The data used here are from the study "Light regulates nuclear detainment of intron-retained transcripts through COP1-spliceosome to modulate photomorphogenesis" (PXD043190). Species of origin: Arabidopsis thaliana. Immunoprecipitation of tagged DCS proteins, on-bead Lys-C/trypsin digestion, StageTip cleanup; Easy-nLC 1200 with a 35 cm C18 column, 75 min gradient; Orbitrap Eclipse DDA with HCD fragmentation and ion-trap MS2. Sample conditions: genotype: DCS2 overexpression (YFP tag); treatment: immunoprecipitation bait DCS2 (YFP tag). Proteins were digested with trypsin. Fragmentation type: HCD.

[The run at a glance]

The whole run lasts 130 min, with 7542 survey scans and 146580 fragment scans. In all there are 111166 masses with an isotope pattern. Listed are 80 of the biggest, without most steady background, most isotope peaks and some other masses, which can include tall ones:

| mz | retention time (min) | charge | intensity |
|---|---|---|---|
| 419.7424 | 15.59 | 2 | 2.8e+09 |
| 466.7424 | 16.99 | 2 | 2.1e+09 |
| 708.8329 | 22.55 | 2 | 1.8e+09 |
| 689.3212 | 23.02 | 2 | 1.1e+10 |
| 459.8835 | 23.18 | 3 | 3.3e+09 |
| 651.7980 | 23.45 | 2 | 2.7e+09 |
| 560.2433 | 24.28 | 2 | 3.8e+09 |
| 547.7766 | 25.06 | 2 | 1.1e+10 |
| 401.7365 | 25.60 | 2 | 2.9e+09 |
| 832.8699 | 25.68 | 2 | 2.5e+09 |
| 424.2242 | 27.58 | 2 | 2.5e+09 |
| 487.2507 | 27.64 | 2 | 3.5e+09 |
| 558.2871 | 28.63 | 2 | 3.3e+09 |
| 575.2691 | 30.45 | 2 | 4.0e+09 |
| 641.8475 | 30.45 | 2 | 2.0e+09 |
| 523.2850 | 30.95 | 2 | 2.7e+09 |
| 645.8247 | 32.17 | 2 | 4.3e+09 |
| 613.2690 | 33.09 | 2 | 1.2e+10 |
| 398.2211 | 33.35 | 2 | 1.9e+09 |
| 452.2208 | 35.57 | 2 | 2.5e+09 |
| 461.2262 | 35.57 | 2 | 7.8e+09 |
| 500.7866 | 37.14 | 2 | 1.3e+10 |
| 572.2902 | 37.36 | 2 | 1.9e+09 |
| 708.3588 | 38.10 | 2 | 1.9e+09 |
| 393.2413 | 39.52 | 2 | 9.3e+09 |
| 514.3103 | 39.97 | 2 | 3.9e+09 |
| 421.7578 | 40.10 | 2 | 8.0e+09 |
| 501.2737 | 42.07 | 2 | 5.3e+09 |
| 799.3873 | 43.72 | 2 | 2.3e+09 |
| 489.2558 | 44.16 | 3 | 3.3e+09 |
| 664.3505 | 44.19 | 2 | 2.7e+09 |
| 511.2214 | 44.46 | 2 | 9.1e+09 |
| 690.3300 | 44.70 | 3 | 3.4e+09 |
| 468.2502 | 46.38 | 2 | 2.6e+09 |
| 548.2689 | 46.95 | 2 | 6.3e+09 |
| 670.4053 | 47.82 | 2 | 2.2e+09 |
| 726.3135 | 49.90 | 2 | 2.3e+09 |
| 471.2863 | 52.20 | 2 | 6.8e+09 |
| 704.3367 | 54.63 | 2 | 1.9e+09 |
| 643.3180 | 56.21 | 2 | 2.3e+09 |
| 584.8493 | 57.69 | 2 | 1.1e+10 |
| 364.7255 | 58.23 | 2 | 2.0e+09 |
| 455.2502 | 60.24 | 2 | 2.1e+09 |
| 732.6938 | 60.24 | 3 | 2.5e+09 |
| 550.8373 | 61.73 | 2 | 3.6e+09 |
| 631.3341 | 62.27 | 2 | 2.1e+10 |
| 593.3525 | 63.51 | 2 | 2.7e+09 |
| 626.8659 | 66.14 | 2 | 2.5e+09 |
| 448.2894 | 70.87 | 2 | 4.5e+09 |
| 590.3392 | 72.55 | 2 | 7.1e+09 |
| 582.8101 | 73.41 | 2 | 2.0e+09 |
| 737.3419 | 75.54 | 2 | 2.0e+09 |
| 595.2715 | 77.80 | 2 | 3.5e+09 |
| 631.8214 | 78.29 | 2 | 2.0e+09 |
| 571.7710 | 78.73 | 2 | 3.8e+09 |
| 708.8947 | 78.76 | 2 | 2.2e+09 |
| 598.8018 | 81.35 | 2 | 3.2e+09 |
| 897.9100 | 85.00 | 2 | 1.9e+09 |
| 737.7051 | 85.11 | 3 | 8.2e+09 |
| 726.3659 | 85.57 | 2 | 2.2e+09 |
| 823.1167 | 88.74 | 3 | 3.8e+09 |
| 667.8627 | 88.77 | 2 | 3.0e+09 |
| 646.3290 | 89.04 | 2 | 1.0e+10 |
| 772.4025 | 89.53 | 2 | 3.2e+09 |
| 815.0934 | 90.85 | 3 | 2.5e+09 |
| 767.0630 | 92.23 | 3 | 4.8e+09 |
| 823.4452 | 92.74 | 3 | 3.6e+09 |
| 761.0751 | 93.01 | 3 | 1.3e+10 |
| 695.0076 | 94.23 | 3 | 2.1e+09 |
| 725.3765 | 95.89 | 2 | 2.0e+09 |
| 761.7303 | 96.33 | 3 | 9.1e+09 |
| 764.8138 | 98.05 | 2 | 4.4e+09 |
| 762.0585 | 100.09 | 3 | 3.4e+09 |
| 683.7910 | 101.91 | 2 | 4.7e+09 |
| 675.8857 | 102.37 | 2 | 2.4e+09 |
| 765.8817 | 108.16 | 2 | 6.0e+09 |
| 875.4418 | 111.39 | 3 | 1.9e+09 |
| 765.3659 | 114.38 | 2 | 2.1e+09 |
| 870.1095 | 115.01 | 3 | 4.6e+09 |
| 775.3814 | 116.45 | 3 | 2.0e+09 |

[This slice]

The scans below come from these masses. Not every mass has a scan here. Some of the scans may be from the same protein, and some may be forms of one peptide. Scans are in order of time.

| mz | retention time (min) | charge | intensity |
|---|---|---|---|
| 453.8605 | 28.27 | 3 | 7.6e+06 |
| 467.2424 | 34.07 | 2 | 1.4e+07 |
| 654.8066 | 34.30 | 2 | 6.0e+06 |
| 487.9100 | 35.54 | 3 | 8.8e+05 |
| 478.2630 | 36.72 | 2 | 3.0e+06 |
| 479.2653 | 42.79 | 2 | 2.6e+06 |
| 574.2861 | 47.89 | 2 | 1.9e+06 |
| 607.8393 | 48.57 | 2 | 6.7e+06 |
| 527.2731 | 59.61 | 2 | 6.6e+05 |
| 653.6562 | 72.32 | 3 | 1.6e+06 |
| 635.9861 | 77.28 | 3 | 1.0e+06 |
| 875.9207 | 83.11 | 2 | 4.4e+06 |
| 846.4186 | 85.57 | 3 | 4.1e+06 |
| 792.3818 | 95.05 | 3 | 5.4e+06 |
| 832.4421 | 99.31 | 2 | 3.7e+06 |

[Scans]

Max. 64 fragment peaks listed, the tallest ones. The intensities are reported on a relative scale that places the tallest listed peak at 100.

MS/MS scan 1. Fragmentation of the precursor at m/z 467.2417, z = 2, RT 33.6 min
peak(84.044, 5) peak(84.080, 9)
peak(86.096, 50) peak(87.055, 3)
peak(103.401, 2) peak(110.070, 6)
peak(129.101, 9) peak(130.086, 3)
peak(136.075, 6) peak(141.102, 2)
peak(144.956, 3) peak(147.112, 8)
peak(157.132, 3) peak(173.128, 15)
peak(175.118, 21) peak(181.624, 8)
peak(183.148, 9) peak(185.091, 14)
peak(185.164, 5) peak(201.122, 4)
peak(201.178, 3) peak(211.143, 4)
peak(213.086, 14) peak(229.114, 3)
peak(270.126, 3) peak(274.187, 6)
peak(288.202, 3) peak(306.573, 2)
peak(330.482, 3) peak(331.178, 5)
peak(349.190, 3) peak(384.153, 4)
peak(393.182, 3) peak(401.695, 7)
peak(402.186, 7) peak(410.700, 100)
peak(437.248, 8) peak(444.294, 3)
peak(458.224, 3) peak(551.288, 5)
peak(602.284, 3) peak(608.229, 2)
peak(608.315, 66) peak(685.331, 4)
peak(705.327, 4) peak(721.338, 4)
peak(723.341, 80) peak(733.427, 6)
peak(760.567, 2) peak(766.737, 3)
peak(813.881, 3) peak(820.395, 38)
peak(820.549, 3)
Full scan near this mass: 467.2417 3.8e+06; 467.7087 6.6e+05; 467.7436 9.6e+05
Assigned peaks: 410.700 is y_7++ | 723.341 is y_6 | 608.315 is y_5 | 86.096 is imm L/I | 820.395 is y_7 | 175.118 is y_1 | 213.086 is internal PD | 185.091 is internal PD-CO | 183.148 is a_2 | 437.248 is y_3 | 402.186 is y_7-NH3++ | 401.695 is y_7-H2O++ | 274.187 is y_2 | 136.075 is imm Y | 551.288 is y_4 | 705.327 is y_6-H2O | 211.143 is b_2 | 384.153 is internal PDGN | 87.055 is imm N
Ranking:
  LPDGNYVR (prob. 0.99)
Protein: Methylthioalkylmalate synthase 1, chloroplastic (MAM1, Q9FG67)

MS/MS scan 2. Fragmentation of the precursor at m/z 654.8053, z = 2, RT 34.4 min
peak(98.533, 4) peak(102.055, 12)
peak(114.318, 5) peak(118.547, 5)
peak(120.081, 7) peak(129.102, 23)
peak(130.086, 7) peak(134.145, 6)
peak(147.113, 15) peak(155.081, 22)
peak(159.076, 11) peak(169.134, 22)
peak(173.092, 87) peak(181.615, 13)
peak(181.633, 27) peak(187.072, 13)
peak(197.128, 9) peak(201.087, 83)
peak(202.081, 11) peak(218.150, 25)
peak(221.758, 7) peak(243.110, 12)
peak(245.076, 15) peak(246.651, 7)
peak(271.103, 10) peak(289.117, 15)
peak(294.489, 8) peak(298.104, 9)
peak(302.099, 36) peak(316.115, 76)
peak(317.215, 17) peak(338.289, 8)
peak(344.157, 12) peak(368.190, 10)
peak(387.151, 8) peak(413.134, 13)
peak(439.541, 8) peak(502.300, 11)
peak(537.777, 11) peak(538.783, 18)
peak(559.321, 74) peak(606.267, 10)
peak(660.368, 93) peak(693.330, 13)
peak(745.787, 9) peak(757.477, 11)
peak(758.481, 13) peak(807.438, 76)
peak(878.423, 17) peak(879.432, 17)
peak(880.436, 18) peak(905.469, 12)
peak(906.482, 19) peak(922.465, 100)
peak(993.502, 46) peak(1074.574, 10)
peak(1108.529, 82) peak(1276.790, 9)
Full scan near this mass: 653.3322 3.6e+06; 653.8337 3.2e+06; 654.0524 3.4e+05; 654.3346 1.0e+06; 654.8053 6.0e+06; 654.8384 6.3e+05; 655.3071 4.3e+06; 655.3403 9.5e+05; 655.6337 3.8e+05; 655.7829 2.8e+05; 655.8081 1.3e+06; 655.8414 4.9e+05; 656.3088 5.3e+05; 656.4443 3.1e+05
Assigned peaks: 922.465 is y_9 | 660.368 is y_7 | 173.092 is a_2 | 201.087 is b_2 | 1108.529 is y_11 | 807.438 is y_8 | 316.115 is b_3 | 559.321 is y_6 | 993.502 is y_10 | 302.099 is internal DAD | 218.150 is y_2 | 129.102 is y_1-H2O | 317.215 is y_3 | 147.113 is y_1 | 245.076 is internal ED | 187.072 is internal DA | 243.110 is internal GGQ | 344.157 is internal TGGQ | 102.055 is imm E | 502.300 is y_5 | 159.076 is internal TG | 298.104 is b_3-H2O | 387.151 is b_4 | 120.081 is imm F | 130.086 is y_1-NH3
Ranking:
  AEDADFTGGQVAK (prob. 0.99)
Protein: hypothetical protein (AT9943_LOCUS8460, A0A7G2EEB1)

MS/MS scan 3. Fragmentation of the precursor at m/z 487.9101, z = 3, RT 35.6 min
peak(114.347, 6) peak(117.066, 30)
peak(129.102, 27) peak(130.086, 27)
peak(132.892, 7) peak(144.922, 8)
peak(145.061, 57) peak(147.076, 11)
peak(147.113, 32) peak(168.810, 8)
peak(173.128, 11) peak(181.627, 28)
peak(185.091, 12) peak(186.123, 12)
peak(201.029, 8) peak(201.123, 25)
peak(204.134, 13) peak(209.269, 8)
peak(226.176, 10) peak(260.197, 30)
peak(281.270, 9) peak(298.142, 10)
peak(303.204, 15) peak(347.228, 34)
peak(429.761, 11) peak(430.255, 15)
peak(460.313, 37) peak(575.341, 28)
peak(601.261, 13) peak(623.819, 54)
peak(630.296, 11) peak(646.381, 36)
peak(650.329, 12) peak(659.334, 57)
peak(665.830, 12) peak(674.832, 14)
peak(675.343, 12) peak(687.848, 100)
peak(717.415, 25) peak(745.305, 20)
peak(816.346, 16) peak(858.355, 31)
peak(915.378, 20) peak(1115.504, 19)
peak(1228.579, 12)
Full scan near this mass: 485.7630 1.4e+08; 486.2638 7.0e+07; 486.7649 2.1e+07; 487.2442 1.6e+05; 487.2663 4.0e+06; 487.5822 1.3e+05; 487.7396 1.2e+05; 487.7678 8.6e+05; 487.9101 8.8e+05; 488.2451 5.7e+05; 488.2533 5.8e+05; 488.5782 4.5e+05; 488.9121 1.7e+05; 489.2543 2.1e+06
Assigned peaks: 687.848 is y_13++ | 145.061 is b_2 | 659.334 is y_12++ | 623.819 is y_11++ | 460.313 is y_4 | 646.381 is y_6 | 347.228 is y_3 | 147.113 is y_1 | 117.066 is a_2 | 260.197 is y_2 | 575.341 is y_5 | 130.086 is y_1-NH3 | 129.102 is y_1-H2O | 201.123 is internal LS | 717.415 is y_7 | 745.305 is b_7 | 1115.504 is b_11 | 816.346 is b_8 | 650.329 is y_12-H2O++ | 173.128 is internal LS-CO
Ranking:
  SGADREEAADLSLK (prob. 0.99)
Protein: 14-3-3-like protein GF14 omicron (GRF11, Q9S9Z8)

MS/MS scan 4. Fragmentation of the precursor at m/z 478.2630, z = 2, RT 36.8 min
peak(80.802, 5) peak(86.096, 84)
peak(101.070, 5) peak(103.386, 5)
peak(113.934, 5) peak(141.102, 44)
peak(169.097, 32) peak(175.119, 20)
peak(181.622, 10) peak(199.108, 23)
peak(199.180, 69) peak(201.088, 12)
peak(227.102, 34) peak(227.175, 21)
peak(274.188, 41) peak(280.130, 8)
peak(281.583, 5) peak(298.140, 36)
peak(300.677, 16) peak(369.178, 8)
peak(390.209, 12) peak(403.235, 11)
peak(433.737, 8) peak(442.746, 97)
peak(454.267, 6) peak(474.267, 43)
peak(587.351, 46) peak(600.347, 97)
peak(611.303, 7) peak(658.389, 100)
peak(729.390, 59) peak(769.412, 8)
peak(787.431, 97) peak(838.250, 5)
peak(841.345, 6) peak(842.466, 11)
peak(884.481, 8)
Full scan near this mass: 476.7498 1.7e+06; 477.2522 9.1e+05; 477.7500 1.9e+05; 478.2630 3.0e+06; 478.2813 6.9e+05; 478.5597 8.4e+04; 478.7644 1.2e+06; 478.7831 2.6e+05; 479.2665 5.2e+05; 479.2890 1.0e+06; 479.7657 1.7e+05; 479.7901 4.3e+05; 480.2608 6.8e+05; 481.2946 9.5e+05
Assigned peaks: 658.389 is y_6 | 787.431 is y_7 | 442.746 is y_8++ | 86.096 is imm L/I | 587.351 is y_5 | 141.102 is a_2 | 474.267 is y_4 | 274.188 is y_2 | 298.140 is b_3 | 227.102 is internal PE | 169.097 is b_2 | 199.108 is internal PE-CO | 175.119 is y_1 | 201.088 is internal EA | 433.737 is y_8-H2O++ | 280.130 is b_3-H2O | 369.178 is b_4 | 884.481 is y_8 | 611.303 is internal PEALAE
Ranking:
  APEALAEVR (prob. 0.99)
Protein: Alpha-L-fucosidase 2 (FUC95A, Q8L7W8)

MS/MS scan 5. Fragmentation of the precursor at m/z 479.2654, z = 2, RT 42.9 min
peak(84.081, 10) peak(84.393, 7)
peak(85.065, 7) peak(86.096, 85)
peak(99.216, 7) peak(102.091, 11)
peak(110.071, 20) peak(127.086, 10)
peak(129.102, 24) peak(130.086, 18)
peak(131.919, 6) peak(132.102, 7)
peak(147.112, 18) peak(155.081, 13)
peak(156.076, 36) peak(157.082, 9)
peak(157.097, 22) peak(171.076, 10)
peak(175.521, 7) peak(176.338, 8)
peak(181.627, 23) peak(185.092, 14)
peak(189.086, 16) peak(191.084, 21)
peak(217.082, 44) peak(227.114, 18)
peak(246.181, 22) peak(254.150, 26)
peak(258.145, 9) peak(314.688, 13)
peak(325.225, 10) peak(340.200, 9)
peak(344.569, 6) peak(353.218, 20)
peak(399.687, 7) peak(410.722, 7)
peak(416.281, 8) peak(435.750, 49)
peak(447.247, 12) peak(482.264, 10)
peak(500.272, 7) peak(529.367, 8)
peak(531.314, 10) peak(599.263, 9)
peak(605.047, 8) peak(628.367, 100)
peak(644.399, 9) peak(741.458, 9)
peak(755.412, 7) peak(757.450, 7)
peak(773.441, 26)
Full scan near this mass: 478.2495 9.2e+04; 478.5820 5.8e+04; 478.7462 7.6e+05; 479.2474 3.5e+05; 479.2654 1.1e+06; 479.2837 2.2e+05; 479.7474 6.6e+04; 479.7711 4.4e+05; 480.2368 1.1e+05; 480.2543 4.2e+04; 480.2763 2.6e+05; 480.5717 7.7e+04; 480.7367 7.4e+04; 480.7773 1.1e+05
Assigned peaks: 86.096 is imm L/I | 435.750 is y_8++ | 773.441 is y_7 | 129.102 is y_1-H2O | 157.097 is a_2 | 246.181 is y_2 | 130.086 is y_1-NH3 | 147.112 is y_1 | 185.092 is b_2 | 84.081 is imm K-NH3 | 599.263 is b_6 | 644.399 is y_6 | 529.367 is y_5 | 416.281 is y_4
Ranking:
  SPEDIGIVK (prob. 0.99)
Protein: Methylthioalkylmalate synthase 1, chloroplastic (MAM1, Q9FG67) (or a close relative)

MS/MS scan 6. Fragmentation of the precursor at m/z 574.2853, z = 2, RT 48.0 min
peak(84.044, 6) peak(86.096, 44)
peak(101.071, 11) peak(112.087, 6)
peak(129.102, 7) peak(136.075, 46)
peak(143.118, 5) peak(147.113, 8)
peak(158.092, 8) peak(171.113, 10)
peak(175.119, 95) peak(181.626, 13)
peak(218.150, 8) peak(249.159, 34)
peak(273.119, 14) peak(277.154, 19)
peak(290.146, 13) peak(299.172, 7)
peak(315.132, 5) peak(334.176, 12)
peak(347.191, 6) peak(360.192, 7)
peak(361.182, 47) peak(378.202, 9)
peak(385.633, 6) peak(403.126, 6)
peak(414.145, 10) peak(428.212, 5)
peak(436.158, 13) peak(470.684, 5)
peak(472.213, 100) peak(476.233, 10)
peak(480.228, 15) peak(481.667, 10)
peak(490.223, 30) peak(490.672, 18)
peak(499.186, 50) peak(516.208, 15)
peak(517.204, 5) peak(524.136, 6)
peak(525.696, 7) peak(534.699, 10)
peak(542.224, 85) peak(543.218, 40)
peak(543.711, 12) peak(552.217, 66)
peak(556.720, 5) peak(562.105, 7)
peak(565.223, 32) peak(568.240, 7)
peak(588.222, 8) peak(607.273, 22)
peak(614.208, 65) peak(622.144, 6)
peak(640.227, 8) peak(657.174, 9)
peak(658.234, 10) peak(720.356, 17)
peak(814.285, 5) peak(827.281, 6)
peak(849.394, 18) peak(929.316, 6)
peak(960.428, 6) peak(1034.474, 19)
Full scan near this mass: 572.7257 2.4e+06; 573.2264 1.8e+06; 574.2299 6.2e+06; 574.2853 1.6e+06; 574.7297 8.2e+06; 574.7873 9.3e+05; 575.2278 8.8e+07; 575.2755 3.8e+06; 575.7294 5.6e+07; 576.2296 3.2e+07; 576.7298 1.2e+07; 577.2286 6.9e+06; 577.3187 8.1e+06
Assigned peaks: 86.096 is imm L/I | 607.273 is y_5 | 1034.474 is y_9 | 849.394 is y_7 | 720.356 is y_6 | 480.228 is y_8-H2O++ | 101.071 is imm Q | 476.233 is y_4 | 171.113 is b_2 | 218.150 is y_2 | 147.113 is y_1 | 299.172 is b_3 | 129.102 is y_1-H2O | 84.044 is imm E-H2O | 960.428 is y_8-NH3 | 347.191 is y_3 | 428.212 is b_4 | 143.118 is a_2
Ranking:
  LGQELMEEAK (prob. 0.99)
Protein: NAD kinase 2, chloroplastic (NADK2, Q9C5W3)

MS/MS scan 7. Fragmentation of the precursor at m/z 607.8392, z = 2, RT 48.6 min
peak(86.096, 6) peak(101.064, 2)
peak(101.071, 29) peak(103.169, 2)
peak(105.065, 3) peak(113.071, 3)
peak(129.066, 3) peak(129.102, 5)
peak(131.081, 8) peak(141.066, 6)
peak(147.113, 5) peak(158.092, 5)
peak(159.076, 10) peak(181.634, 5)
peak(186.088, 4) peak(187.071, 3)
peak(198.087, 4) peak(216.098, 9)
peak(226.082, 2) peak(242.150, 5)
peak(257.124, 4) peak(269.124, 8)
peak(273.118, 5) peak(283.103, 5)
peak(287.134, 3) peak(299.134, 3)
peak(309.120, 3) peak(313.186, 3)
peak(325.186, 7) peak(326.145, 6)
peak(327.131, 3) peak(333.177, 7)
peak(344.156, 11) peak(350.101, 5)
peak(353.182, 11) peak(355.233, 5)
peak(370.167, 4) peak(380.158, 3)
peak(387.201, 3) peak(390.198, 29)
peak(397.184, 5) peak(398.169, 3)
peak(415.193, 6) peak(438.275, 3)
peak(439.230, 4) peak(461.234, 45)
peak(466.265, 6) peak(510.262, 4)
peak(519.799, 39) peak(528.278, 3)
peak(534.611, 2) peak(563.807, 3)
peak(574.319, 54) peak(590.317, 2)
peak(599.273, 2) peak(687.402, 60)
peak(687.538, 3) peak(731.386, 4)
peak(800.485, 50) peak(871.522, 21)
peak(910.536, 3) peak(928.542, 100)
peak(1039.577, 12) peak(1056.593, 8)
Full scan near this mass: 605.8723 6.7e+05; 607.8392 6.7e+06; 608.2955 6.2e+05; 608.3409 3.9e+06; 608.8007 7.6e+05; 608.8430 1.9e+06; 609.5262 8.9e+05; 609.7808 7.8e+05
Assigned peaks: 928.542 is y_10 | 687.402 is y_7 | 574.319 is y_6 | 800.485 is y_8 | 461.234 is y_5 | 519.799 is y_11-H2O++ | 390.198 is y_4 | 101.071 is imm Q | 871.522 is y_9 | 1039.577 is y_11-NH3 | 344.156 is b_4 | 159.076 is b_2 | 216.098 is internal SQ | 131.081 is a_2 | 269.124 is b_3-H2O | 1056.593 is y_11 | 333.177 is y_3 | 415.193 is b_5 | 86.096 is imm L/I | 326.145 is b_4-H2O | 141.066 is b_2-H2O | 129.102 is y_1-H2O | 158.092 is internal QG-CO | 273.118 is internal SQG | 355.233 is internal GALL | 397.184 is b_5-H2O | 147.113 is y_1 | 242.150 is internal GAL | 186.088 is internal QG | 510.262 is b_6-H2O | 257.124 is internal QGA | 198.087 is internal SQ-H2O | 287.134 is b_3 | 327.131 is b_4-NH3 | 398.169 is b_5-NH3 | 563.807 is y_12-NH3++ | 129.066 is internal GA | 528.278 is b_6 | 387.201 is a_5 | 910.536 is y_10-H2O | 187.071 is internal GE
Ranking:
  ASQGALLLAGGEK (prob. 0.99)
Protein: ATP-dependent Clp protease proteolytic subunit 6, chloroplastic (CLPP6, Q9SAA2)

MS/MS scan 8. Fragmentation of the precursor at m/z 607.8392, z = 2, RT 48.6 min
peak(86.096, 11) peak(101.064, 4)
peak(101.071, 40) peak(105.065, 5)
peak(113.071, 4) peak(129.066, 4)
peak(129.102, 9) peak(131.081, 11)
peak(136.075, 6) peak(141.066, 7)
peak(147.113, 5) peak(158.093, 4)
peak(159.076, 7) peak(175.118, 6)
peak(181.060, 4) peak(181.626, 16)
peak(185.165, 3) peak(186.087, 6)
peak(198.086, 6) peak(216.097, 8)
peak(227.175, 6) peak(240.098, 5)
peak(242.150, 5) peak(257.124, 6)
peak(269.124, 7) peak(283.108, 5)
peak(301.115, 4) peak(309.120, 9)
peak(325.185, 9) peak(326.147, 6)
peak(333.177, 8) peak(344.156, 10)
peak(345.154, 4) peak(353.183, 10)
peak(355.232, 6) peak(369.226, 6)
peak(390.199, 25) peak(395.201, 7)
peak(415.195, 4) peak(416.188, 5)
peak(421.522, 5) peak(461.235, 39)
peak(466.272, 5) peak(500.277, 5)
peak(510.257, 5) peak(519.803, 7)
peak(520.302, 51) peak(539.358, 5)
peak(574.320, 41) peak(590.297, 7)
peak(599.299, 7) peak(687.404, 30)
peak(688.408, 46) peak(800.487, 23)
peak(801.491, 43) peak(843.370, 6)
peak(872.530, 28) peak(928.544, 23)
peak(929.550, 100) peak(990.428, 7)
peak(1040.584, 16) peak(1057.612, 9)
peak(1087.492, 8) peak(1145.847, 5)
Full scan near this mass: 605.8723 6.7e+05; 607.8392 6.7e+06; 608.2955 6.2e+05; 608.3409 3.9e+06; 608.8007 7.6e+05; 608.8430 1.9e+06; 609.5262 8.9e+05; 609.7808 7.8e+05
The same precursor as scan 7 and at about the same time. Shared peaks include scan 7's y_1, y_3, y_4, y_5, y_6, y_7, y_8 and y_10.
Assigned peaks: 574.320 is y_6 | 101.071 is imm Q | 461.235 is y_5 | 687.404 is y_7 | 390.199 is y_4 | 928.544 is y_10 | 800.487 is y_8 | 86.096 is imm L/I | 131.081 is a_2 | 344.156 is b_4 | 129.102 is y_1-H2O | 333.177 is y_3 | 269.124 is b_3-H2O | 159.076 is b_2 | 141.066 is b_2-H2O | 519.803 is y_11-H2O++ | 257.124 is internal QGA | 326.147 is b_4-H2O | 186.087 is internal AGG | 355.232 is internal GALL | 147.113 is y_1 | 242.150 is internal GAL | 415.195 is b_5
Ranking:
  ASQGALLLAGGEK (prob. 0.99)
Protein: ATP-dependent Clp protease proteolytic subunit 6, chloroplastic (CLPP6, Q9SAA2)

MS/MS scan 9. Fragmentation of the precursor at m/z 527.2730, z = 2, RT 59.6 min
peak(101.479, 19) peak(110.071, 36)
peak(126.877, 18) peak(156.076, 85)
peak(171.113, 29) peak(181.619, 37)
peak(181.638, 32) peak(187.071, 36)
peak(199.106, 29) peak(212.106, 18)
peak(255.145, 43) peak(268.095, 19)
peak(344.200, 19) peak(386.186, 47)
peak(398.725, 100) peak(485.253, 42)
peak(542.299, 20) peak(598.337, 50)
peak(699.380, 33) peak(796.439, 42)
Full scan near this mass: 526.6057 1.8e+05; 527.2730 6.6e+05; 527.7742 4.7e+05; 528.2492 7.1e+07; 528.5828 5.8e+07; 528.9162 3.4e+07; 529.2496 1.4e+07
Assigned peaks: 398.725 is y_7++ | 156.076 is y_1 | 598.337 is y_5 | 386.186 is y_3 | 255.145 is y_2 | 796.439 is y_7 | 485.253 is y_4 | 110.071 is imm H | 187.071 is b_2 | 699.380 is y_6 | 199.106 is internal PT | 171.113 is internal PT-CO | 542.299 is internal PTLVM | 344.200 is internal LVM
Ranking:
  EGAPTLVMVH (prob. 0.99)
Protein: 1-acylglycerol-3-phosphate O-acyltransferase (At4g24160, O22975)

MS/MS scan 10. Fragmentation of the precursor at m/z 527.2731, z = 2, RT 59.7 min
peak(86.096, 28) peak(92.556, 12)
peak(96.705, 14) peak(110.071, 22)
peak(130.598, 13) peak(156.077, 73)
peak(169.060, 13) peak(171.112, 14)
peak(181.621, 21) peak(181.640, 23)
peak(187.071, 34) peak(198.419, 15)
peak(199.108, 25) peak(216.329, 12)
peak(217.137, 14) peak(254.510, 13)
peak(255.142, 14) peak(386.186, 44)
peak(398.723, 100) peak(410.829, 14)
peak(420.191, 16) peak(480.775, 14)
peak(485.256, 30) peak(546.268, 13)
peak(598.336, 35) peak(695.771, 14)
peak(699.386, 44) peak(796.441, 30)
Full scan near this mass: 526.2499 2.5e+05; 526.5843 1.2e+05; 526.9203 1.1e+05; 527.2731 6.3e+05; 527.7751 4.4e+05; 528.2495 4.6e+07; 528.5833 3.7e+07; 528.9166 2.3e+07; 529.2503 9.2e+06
Same precursor as scan 9 and at about the same time. Shared peaks include that scan's y_1, y_2, y_3, y_4, y_5, y_6, y_7 and y_7++.
Assigned peaks: 398.723 is y_7++ | 156.077 is y_1 | 386.186 is y_3 | 699.386 is y_6 | 598.336 is y_5 | 187.071 is b_2 | 485.256 is y_4 | 796.441 is y_7 | 86.096 is imm L/I | 199.108 is internal PT | 110.071 is imm H | 171.112 is internal PT-CO | 255.142 is y_2 | 169.060 is b_2-H2O
Ranking:
  EGAPTLVMVH (prob. 0.99)
Protein: 1-acylglycerol-3-phosphate O-acyltransferase (At4g24160, O22975)

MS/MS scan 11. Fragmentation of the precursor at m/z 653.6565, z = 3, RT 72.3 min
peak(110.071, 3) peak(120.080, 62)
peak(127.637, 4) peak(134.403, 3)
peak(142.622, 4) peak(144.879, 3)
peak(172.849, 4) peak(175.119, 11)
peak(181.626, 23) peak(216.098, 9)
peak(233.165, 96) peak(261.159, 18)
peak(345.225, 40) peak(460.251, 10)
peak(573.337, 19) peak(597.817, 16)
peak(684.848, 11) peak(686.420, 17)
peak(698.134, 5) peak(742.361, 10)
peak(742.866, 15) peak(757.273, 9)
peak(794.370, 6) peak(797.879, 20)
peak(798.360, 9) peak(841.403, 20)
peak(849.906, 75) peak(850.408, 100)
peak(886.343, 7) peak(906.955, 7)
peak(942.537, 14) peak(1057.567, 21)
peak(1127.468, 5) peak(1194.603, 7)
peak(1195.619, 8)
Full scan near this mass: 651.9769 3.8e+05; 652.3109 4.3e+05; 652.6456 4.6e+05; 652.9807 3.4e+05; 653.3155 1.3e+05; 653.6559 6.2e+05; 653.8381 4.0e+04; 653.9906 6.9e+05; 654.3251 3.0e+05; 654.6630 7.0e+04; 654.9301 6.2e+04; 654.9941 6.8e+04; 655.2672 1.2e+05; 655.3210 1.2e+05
Assigned peaks: 850.408 is y_15++ isotope | 233.165 is a_2 | 849.906 is y_15++ | 120.080 is imm F | 345.225 is y_3 | 1057.567 is y_9 | 797.879 is y_14-NH3++ | 573.337 is y_5 | 261.159 is b_2 | 686.420 is y_6 | 597.817 is y_10++ | 742.866 is y_13++ isotope | 942.537 is y_8 | 684.848 is y_12++ | 175.119 is y_1 | 742.361 is y_13++ | 460.251 is y_4 | 216.098 is internal SQ | 1127.468 is b_10-H2O | 110.071 is imm H
Ranking:
  FISQDSSHDQQLLDGLR (prob. 0.99)
Protein: 1-acylglycerol-3-phosphate O-acyltransferase (At4g24160, O22975)

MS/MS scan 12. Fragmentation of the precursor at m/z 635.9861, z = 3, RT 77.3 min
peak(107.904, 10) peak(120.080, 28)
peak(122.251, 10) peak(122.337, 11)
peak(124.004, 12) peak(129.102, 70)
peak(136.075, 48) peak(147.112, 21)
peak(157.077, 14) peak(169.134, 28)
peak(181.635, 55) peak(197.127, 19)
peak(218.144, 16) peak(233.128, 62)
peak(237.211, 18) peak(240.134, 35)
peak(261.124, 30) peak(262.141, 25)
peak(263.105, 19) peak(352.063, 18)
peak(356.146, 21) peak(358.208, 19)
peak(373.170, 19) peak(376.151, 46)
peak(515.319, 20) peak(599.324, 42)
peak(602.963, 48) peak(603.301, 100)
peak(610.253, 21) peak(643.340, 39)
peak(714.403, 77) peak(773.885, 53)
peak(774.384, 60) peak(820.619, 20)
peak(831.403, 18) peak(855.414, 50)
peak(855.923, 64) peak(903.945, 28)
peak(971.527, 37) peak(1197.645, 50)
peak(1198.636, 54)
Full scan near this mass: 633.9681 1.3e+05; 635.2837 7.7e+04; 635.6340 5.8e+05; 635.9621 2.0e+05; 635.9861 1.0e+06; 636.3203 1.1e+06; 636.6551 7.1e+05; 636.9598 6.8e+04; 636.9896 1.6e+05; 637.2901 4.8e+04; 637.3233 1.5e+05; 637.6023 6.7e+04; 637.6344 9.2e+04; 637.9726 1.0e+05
Assigned peaks: 603.301 is y_15+++ isotope | 714.403 is y_6 | 129.102 is y_1-H2O | 774.384 is y_13++ isotope | 773.885 is y_13++ | 855.414 is y_14++ | 1197.645 is y_10 | 602.963 is y_15+++ | 136.075 is imm Y | 376.151 is internal PYD | 599.324 is y_10++ | 971.527 is y_8 | 169.134 is a_2 | 903.945 is y_15++ | 120.080 is imm F | 262.141 is y_2 | 356.146 is internal PEE | 147.112 is y_1 | 610.253 is internal PYDFS | 373.170 is y_3-H2O | 197.127 is b_2
Ranking:
  VPYDFSPEEKPLLEDK (prob. 0.99)
Protein: NAD kinase 2, chloroplastic (NADK2, Q9C5W3)

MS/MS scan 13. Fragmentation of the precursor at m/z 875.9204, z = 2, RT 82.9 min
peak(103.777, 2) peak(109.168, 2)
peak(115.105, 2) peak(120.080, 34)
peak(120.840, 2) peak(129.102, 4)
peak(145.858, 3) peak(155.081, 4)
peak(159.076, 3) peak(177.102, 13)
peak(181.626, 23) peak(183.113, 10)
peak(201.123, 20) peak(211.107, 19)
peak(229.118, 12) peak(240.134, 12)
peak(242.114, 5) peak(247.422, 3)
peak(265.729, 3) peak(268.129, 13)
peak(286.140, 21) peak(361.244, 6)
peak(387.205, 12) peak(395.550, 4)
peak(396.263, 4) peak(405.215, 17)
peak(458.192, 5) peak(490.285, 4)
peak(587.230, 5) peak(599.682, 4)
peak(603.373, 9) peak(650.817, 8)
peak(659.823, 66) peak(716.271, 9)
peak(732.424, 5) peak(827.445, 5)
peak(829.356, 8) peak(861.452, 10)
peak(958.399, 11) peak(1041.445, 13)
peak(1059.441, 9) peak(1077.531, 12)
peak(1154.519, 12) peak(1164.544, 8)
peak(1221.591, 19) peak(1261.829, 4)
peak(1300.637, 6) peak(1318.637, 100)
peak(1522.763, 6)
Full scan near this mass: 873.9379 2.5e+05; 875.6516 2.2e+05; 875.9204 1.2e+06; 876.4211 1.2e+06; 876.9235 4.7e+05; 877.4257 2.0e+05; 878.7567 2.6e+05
Assigned peaks: 1318.637 is y_12 | 659.823 is y_12++ | 120.080 is imm F | 286.140 is b_3 | 201.123 is a_2 | 1221.591 is y_11 | 211.107 is b_2-H2O | 268.129 is b_3-H2O | 1077.531 is y_9 | 229.118 is b_2 | 861.452 is y_7 | 603.373 is y_5 | 1164.544 is y_10 | 650.817 is y_12-H2O++ | 361.244 is y_3 | 1300.637 is y_12-H2O | 587.230 is internal PGSSEE | 732.424 is y_6 | 242.114 is internal PGS | 490.285 is y_4 | 155.081 is internal PG | 129.102 is y_1-H2O
Ranking:
  EVGFPGSSEEELETIK (prob. 0.99)
Protein: Methylthioalkylmalate synthase 1, chloroplastic (MAM1, Q9FG67)

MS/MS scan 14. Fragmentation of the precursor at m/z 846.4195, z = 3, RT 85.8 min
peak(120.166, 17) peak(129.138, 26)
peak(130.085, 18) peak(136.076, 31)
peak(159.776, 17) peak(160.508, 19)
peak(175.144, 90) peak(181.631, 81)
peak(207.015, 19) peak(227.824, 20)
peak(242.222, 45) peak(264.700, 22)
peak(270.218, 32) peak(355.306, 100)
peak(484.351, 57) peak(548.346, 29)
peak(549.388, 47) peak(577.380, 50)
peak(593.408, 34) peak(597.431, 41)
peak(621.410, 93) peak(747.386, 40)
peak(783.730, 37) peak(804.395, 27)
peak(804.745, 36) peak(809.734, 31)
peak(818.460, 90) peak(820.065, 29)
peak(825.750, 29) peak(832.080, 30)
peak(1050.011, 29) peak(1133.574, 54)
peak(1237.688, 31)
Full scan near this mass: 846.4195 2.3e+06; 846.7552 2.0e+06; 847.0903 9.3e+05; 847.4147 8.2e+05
Assigned peaks: none
Ranking: unassigned

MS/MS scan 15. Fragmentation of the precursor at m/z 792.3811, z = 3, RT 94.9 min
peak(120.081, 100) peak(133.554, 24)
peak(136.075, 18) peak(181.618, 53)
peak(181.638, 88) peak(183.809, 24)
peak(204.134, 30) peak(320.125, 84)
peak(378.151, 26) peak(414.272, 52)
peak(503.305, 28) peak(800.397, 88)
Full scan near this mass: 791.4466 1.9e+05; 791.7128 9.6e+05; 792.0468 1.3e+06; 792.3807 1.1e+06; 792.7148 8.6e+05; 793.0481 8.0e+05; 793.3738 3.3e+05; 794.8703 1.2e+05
Assigned peaks: 120.081 is imm F | 800.397 is y_15++ | 320.125 is b_3 | 414.272 is y_4 | 204.134 is y_2
Ranking:
  DGFLQTNPSTSPEHMFTAPIGK (prob. 0.60)
Protein: Alpha-L-fucosidase 2 (FUC95A, Q8L7W8), if the peptide is right

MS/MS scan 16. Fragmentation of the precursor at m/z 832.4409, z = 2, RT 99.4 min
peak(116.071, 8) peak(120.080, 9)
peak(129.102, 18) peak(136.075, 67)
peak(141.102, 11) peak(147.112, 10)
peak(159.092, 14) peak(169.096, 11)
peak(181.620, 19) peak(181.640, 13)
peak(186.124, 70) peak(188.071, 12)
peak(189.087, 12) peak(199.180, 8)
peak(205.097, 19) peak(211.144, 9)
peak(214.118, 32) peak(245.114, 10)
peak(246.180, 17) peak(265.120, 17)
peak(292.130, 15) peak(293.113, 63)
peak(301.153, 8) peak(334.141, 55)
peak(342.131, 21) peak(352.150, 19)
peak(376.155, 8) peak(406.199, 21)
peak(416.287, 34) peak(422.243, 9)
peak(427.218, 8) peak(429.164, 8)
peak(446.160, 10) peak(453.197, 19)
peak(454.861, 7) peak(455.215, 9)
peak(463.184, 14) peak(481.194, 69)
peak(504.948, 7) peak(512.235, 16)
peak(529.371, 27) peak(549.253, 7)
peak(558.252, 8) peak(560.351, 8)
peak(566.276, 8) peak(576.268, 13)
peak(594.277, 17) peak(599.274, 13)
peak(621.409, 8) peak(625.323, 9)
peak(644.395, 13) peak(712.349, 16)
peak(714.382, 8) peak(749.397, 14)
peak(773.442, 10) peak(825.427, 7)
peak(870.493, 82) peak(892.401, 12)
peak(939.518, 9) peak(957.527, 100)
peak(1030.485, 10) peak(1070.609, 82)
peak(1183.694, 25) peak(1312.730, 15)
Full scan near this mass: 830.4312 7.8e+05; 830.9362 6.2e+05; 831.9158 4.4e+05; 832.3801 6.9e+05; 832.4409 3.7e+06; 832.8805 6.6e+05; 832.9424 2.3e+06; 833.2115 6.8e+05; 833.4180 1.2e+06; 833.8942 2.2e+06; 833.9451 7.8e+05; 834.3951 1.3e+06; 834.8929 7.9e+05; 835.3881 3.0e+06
Against scan 5, this peptide measures about 706.35 Da heavier. The peaks in common include scan 5's y_1, y_2, y_4, y_5, y_6 and y_7.
Assigned peaks: 957.527 is y_9 | 1070.609 is y_10 | 870.493 is y_8 | 481.194 is b_4 | 136.075 is imm Y | 293.113 is internal YE | 334.141 is b_3-H2O | 416.287 is y_4 | 529.371 is y_5 | 1183.694 is y_11 | 342.131 is internal PED | 406.199 is internal YEI | 352.150 is b_3 | 453.197 is a_4 | 129.102 is y_1-H2O | 265.120 is internal TY | 594.277 is b_5 | 246.180 is y_2 | 512.235 is internal PEDIG | 1312.730 is y_12 | 463.184 is b_4-H2O | 576.268 is b_5-H2O | 644.395 is y_6 | 189.087 is b_2 | 773.442 is y_7 | 147.112 is y_1 | 625.323 is internal PEDIGI | 939.518 is y_9-H2O | 455.215 is internal PEDI | 429.164 is internal SPED | 427.218 is internal LSPE
Ranking:
  STYEILSPEDIGIVK (prob. 0.99)
Protein: Methylthioalkylmalate synthase 1, chloroplastic (MAM1, Q9FG67) (or a close relative)

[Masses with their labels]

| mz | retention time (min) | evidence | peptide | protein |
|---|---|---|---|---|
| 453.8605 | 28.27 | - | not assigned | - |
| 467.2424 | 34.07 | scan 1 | LPDGNYVR | MAM1 |
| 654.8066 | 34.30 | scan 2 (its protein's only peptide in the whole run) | AEDADFTGGQVAK | hypothetical protein (A0A7G2EEB1) (rests on one peptide) |
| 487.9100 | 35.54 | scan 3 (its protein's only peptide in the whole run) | SGADREEAADLSLK | GRF11 (rests on one peptide) |
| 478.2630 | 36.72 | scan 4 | APEALAEVR | FUC95A |
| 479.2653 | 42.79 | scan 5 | SPEDIGIVK | MAM1 (or a close relative) |
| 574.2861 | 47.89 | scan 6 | LGQELMEEAK | NADK2 |
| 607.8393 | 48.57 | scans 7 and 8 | ASQGALLLAGGEK | CLPP6 |
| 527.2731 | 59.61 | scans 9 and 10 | EGAPTLVMVH | At4g24160 |
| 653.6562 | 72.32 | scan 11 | FISQDSSHDQQLLDGLR | At4g24160 |
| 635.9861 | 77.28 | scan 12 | VPYDFSPEEKPLLEDK | NADK2 |
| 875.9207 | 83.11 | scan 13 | EVGFPGSSEEELETIK | MAM1 |
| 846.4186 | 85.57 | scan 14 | not assigned | - |
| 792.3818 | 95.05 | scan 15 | DGFLQTNPSTSPEHMFTAPIGK (uncertain) | FUC95A, if the peptide is right |
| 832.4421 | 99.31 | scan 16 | STYEILSPEDIGIVK | MAM1 (or a close relative) |

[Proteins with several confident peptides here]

- Scans 1, 5, 13 and 16: 4 peptides of Methylthioalkylmalate synthase 1, chloroplastic (MAM1, Q9FG67). These scans cover residues 79-86, 124-139 and 401-415 of its 506 residues. 2 of the peptides could also come from a close relative.
- Scans 6 and 12: 2 peptides of NAD kinase 2, chloroplastic (NADK2, Q9C5W3). These scans cover residues 131-146 and 686-695 of its 985 residues.
- Scans 9, 10 and 11: 2 peptides of 1-acylglycerol-3-phosphate O-acyltransferase (At4g24160, O22975). These scans cover residues 118-127 and 400-416 of its 418 residues.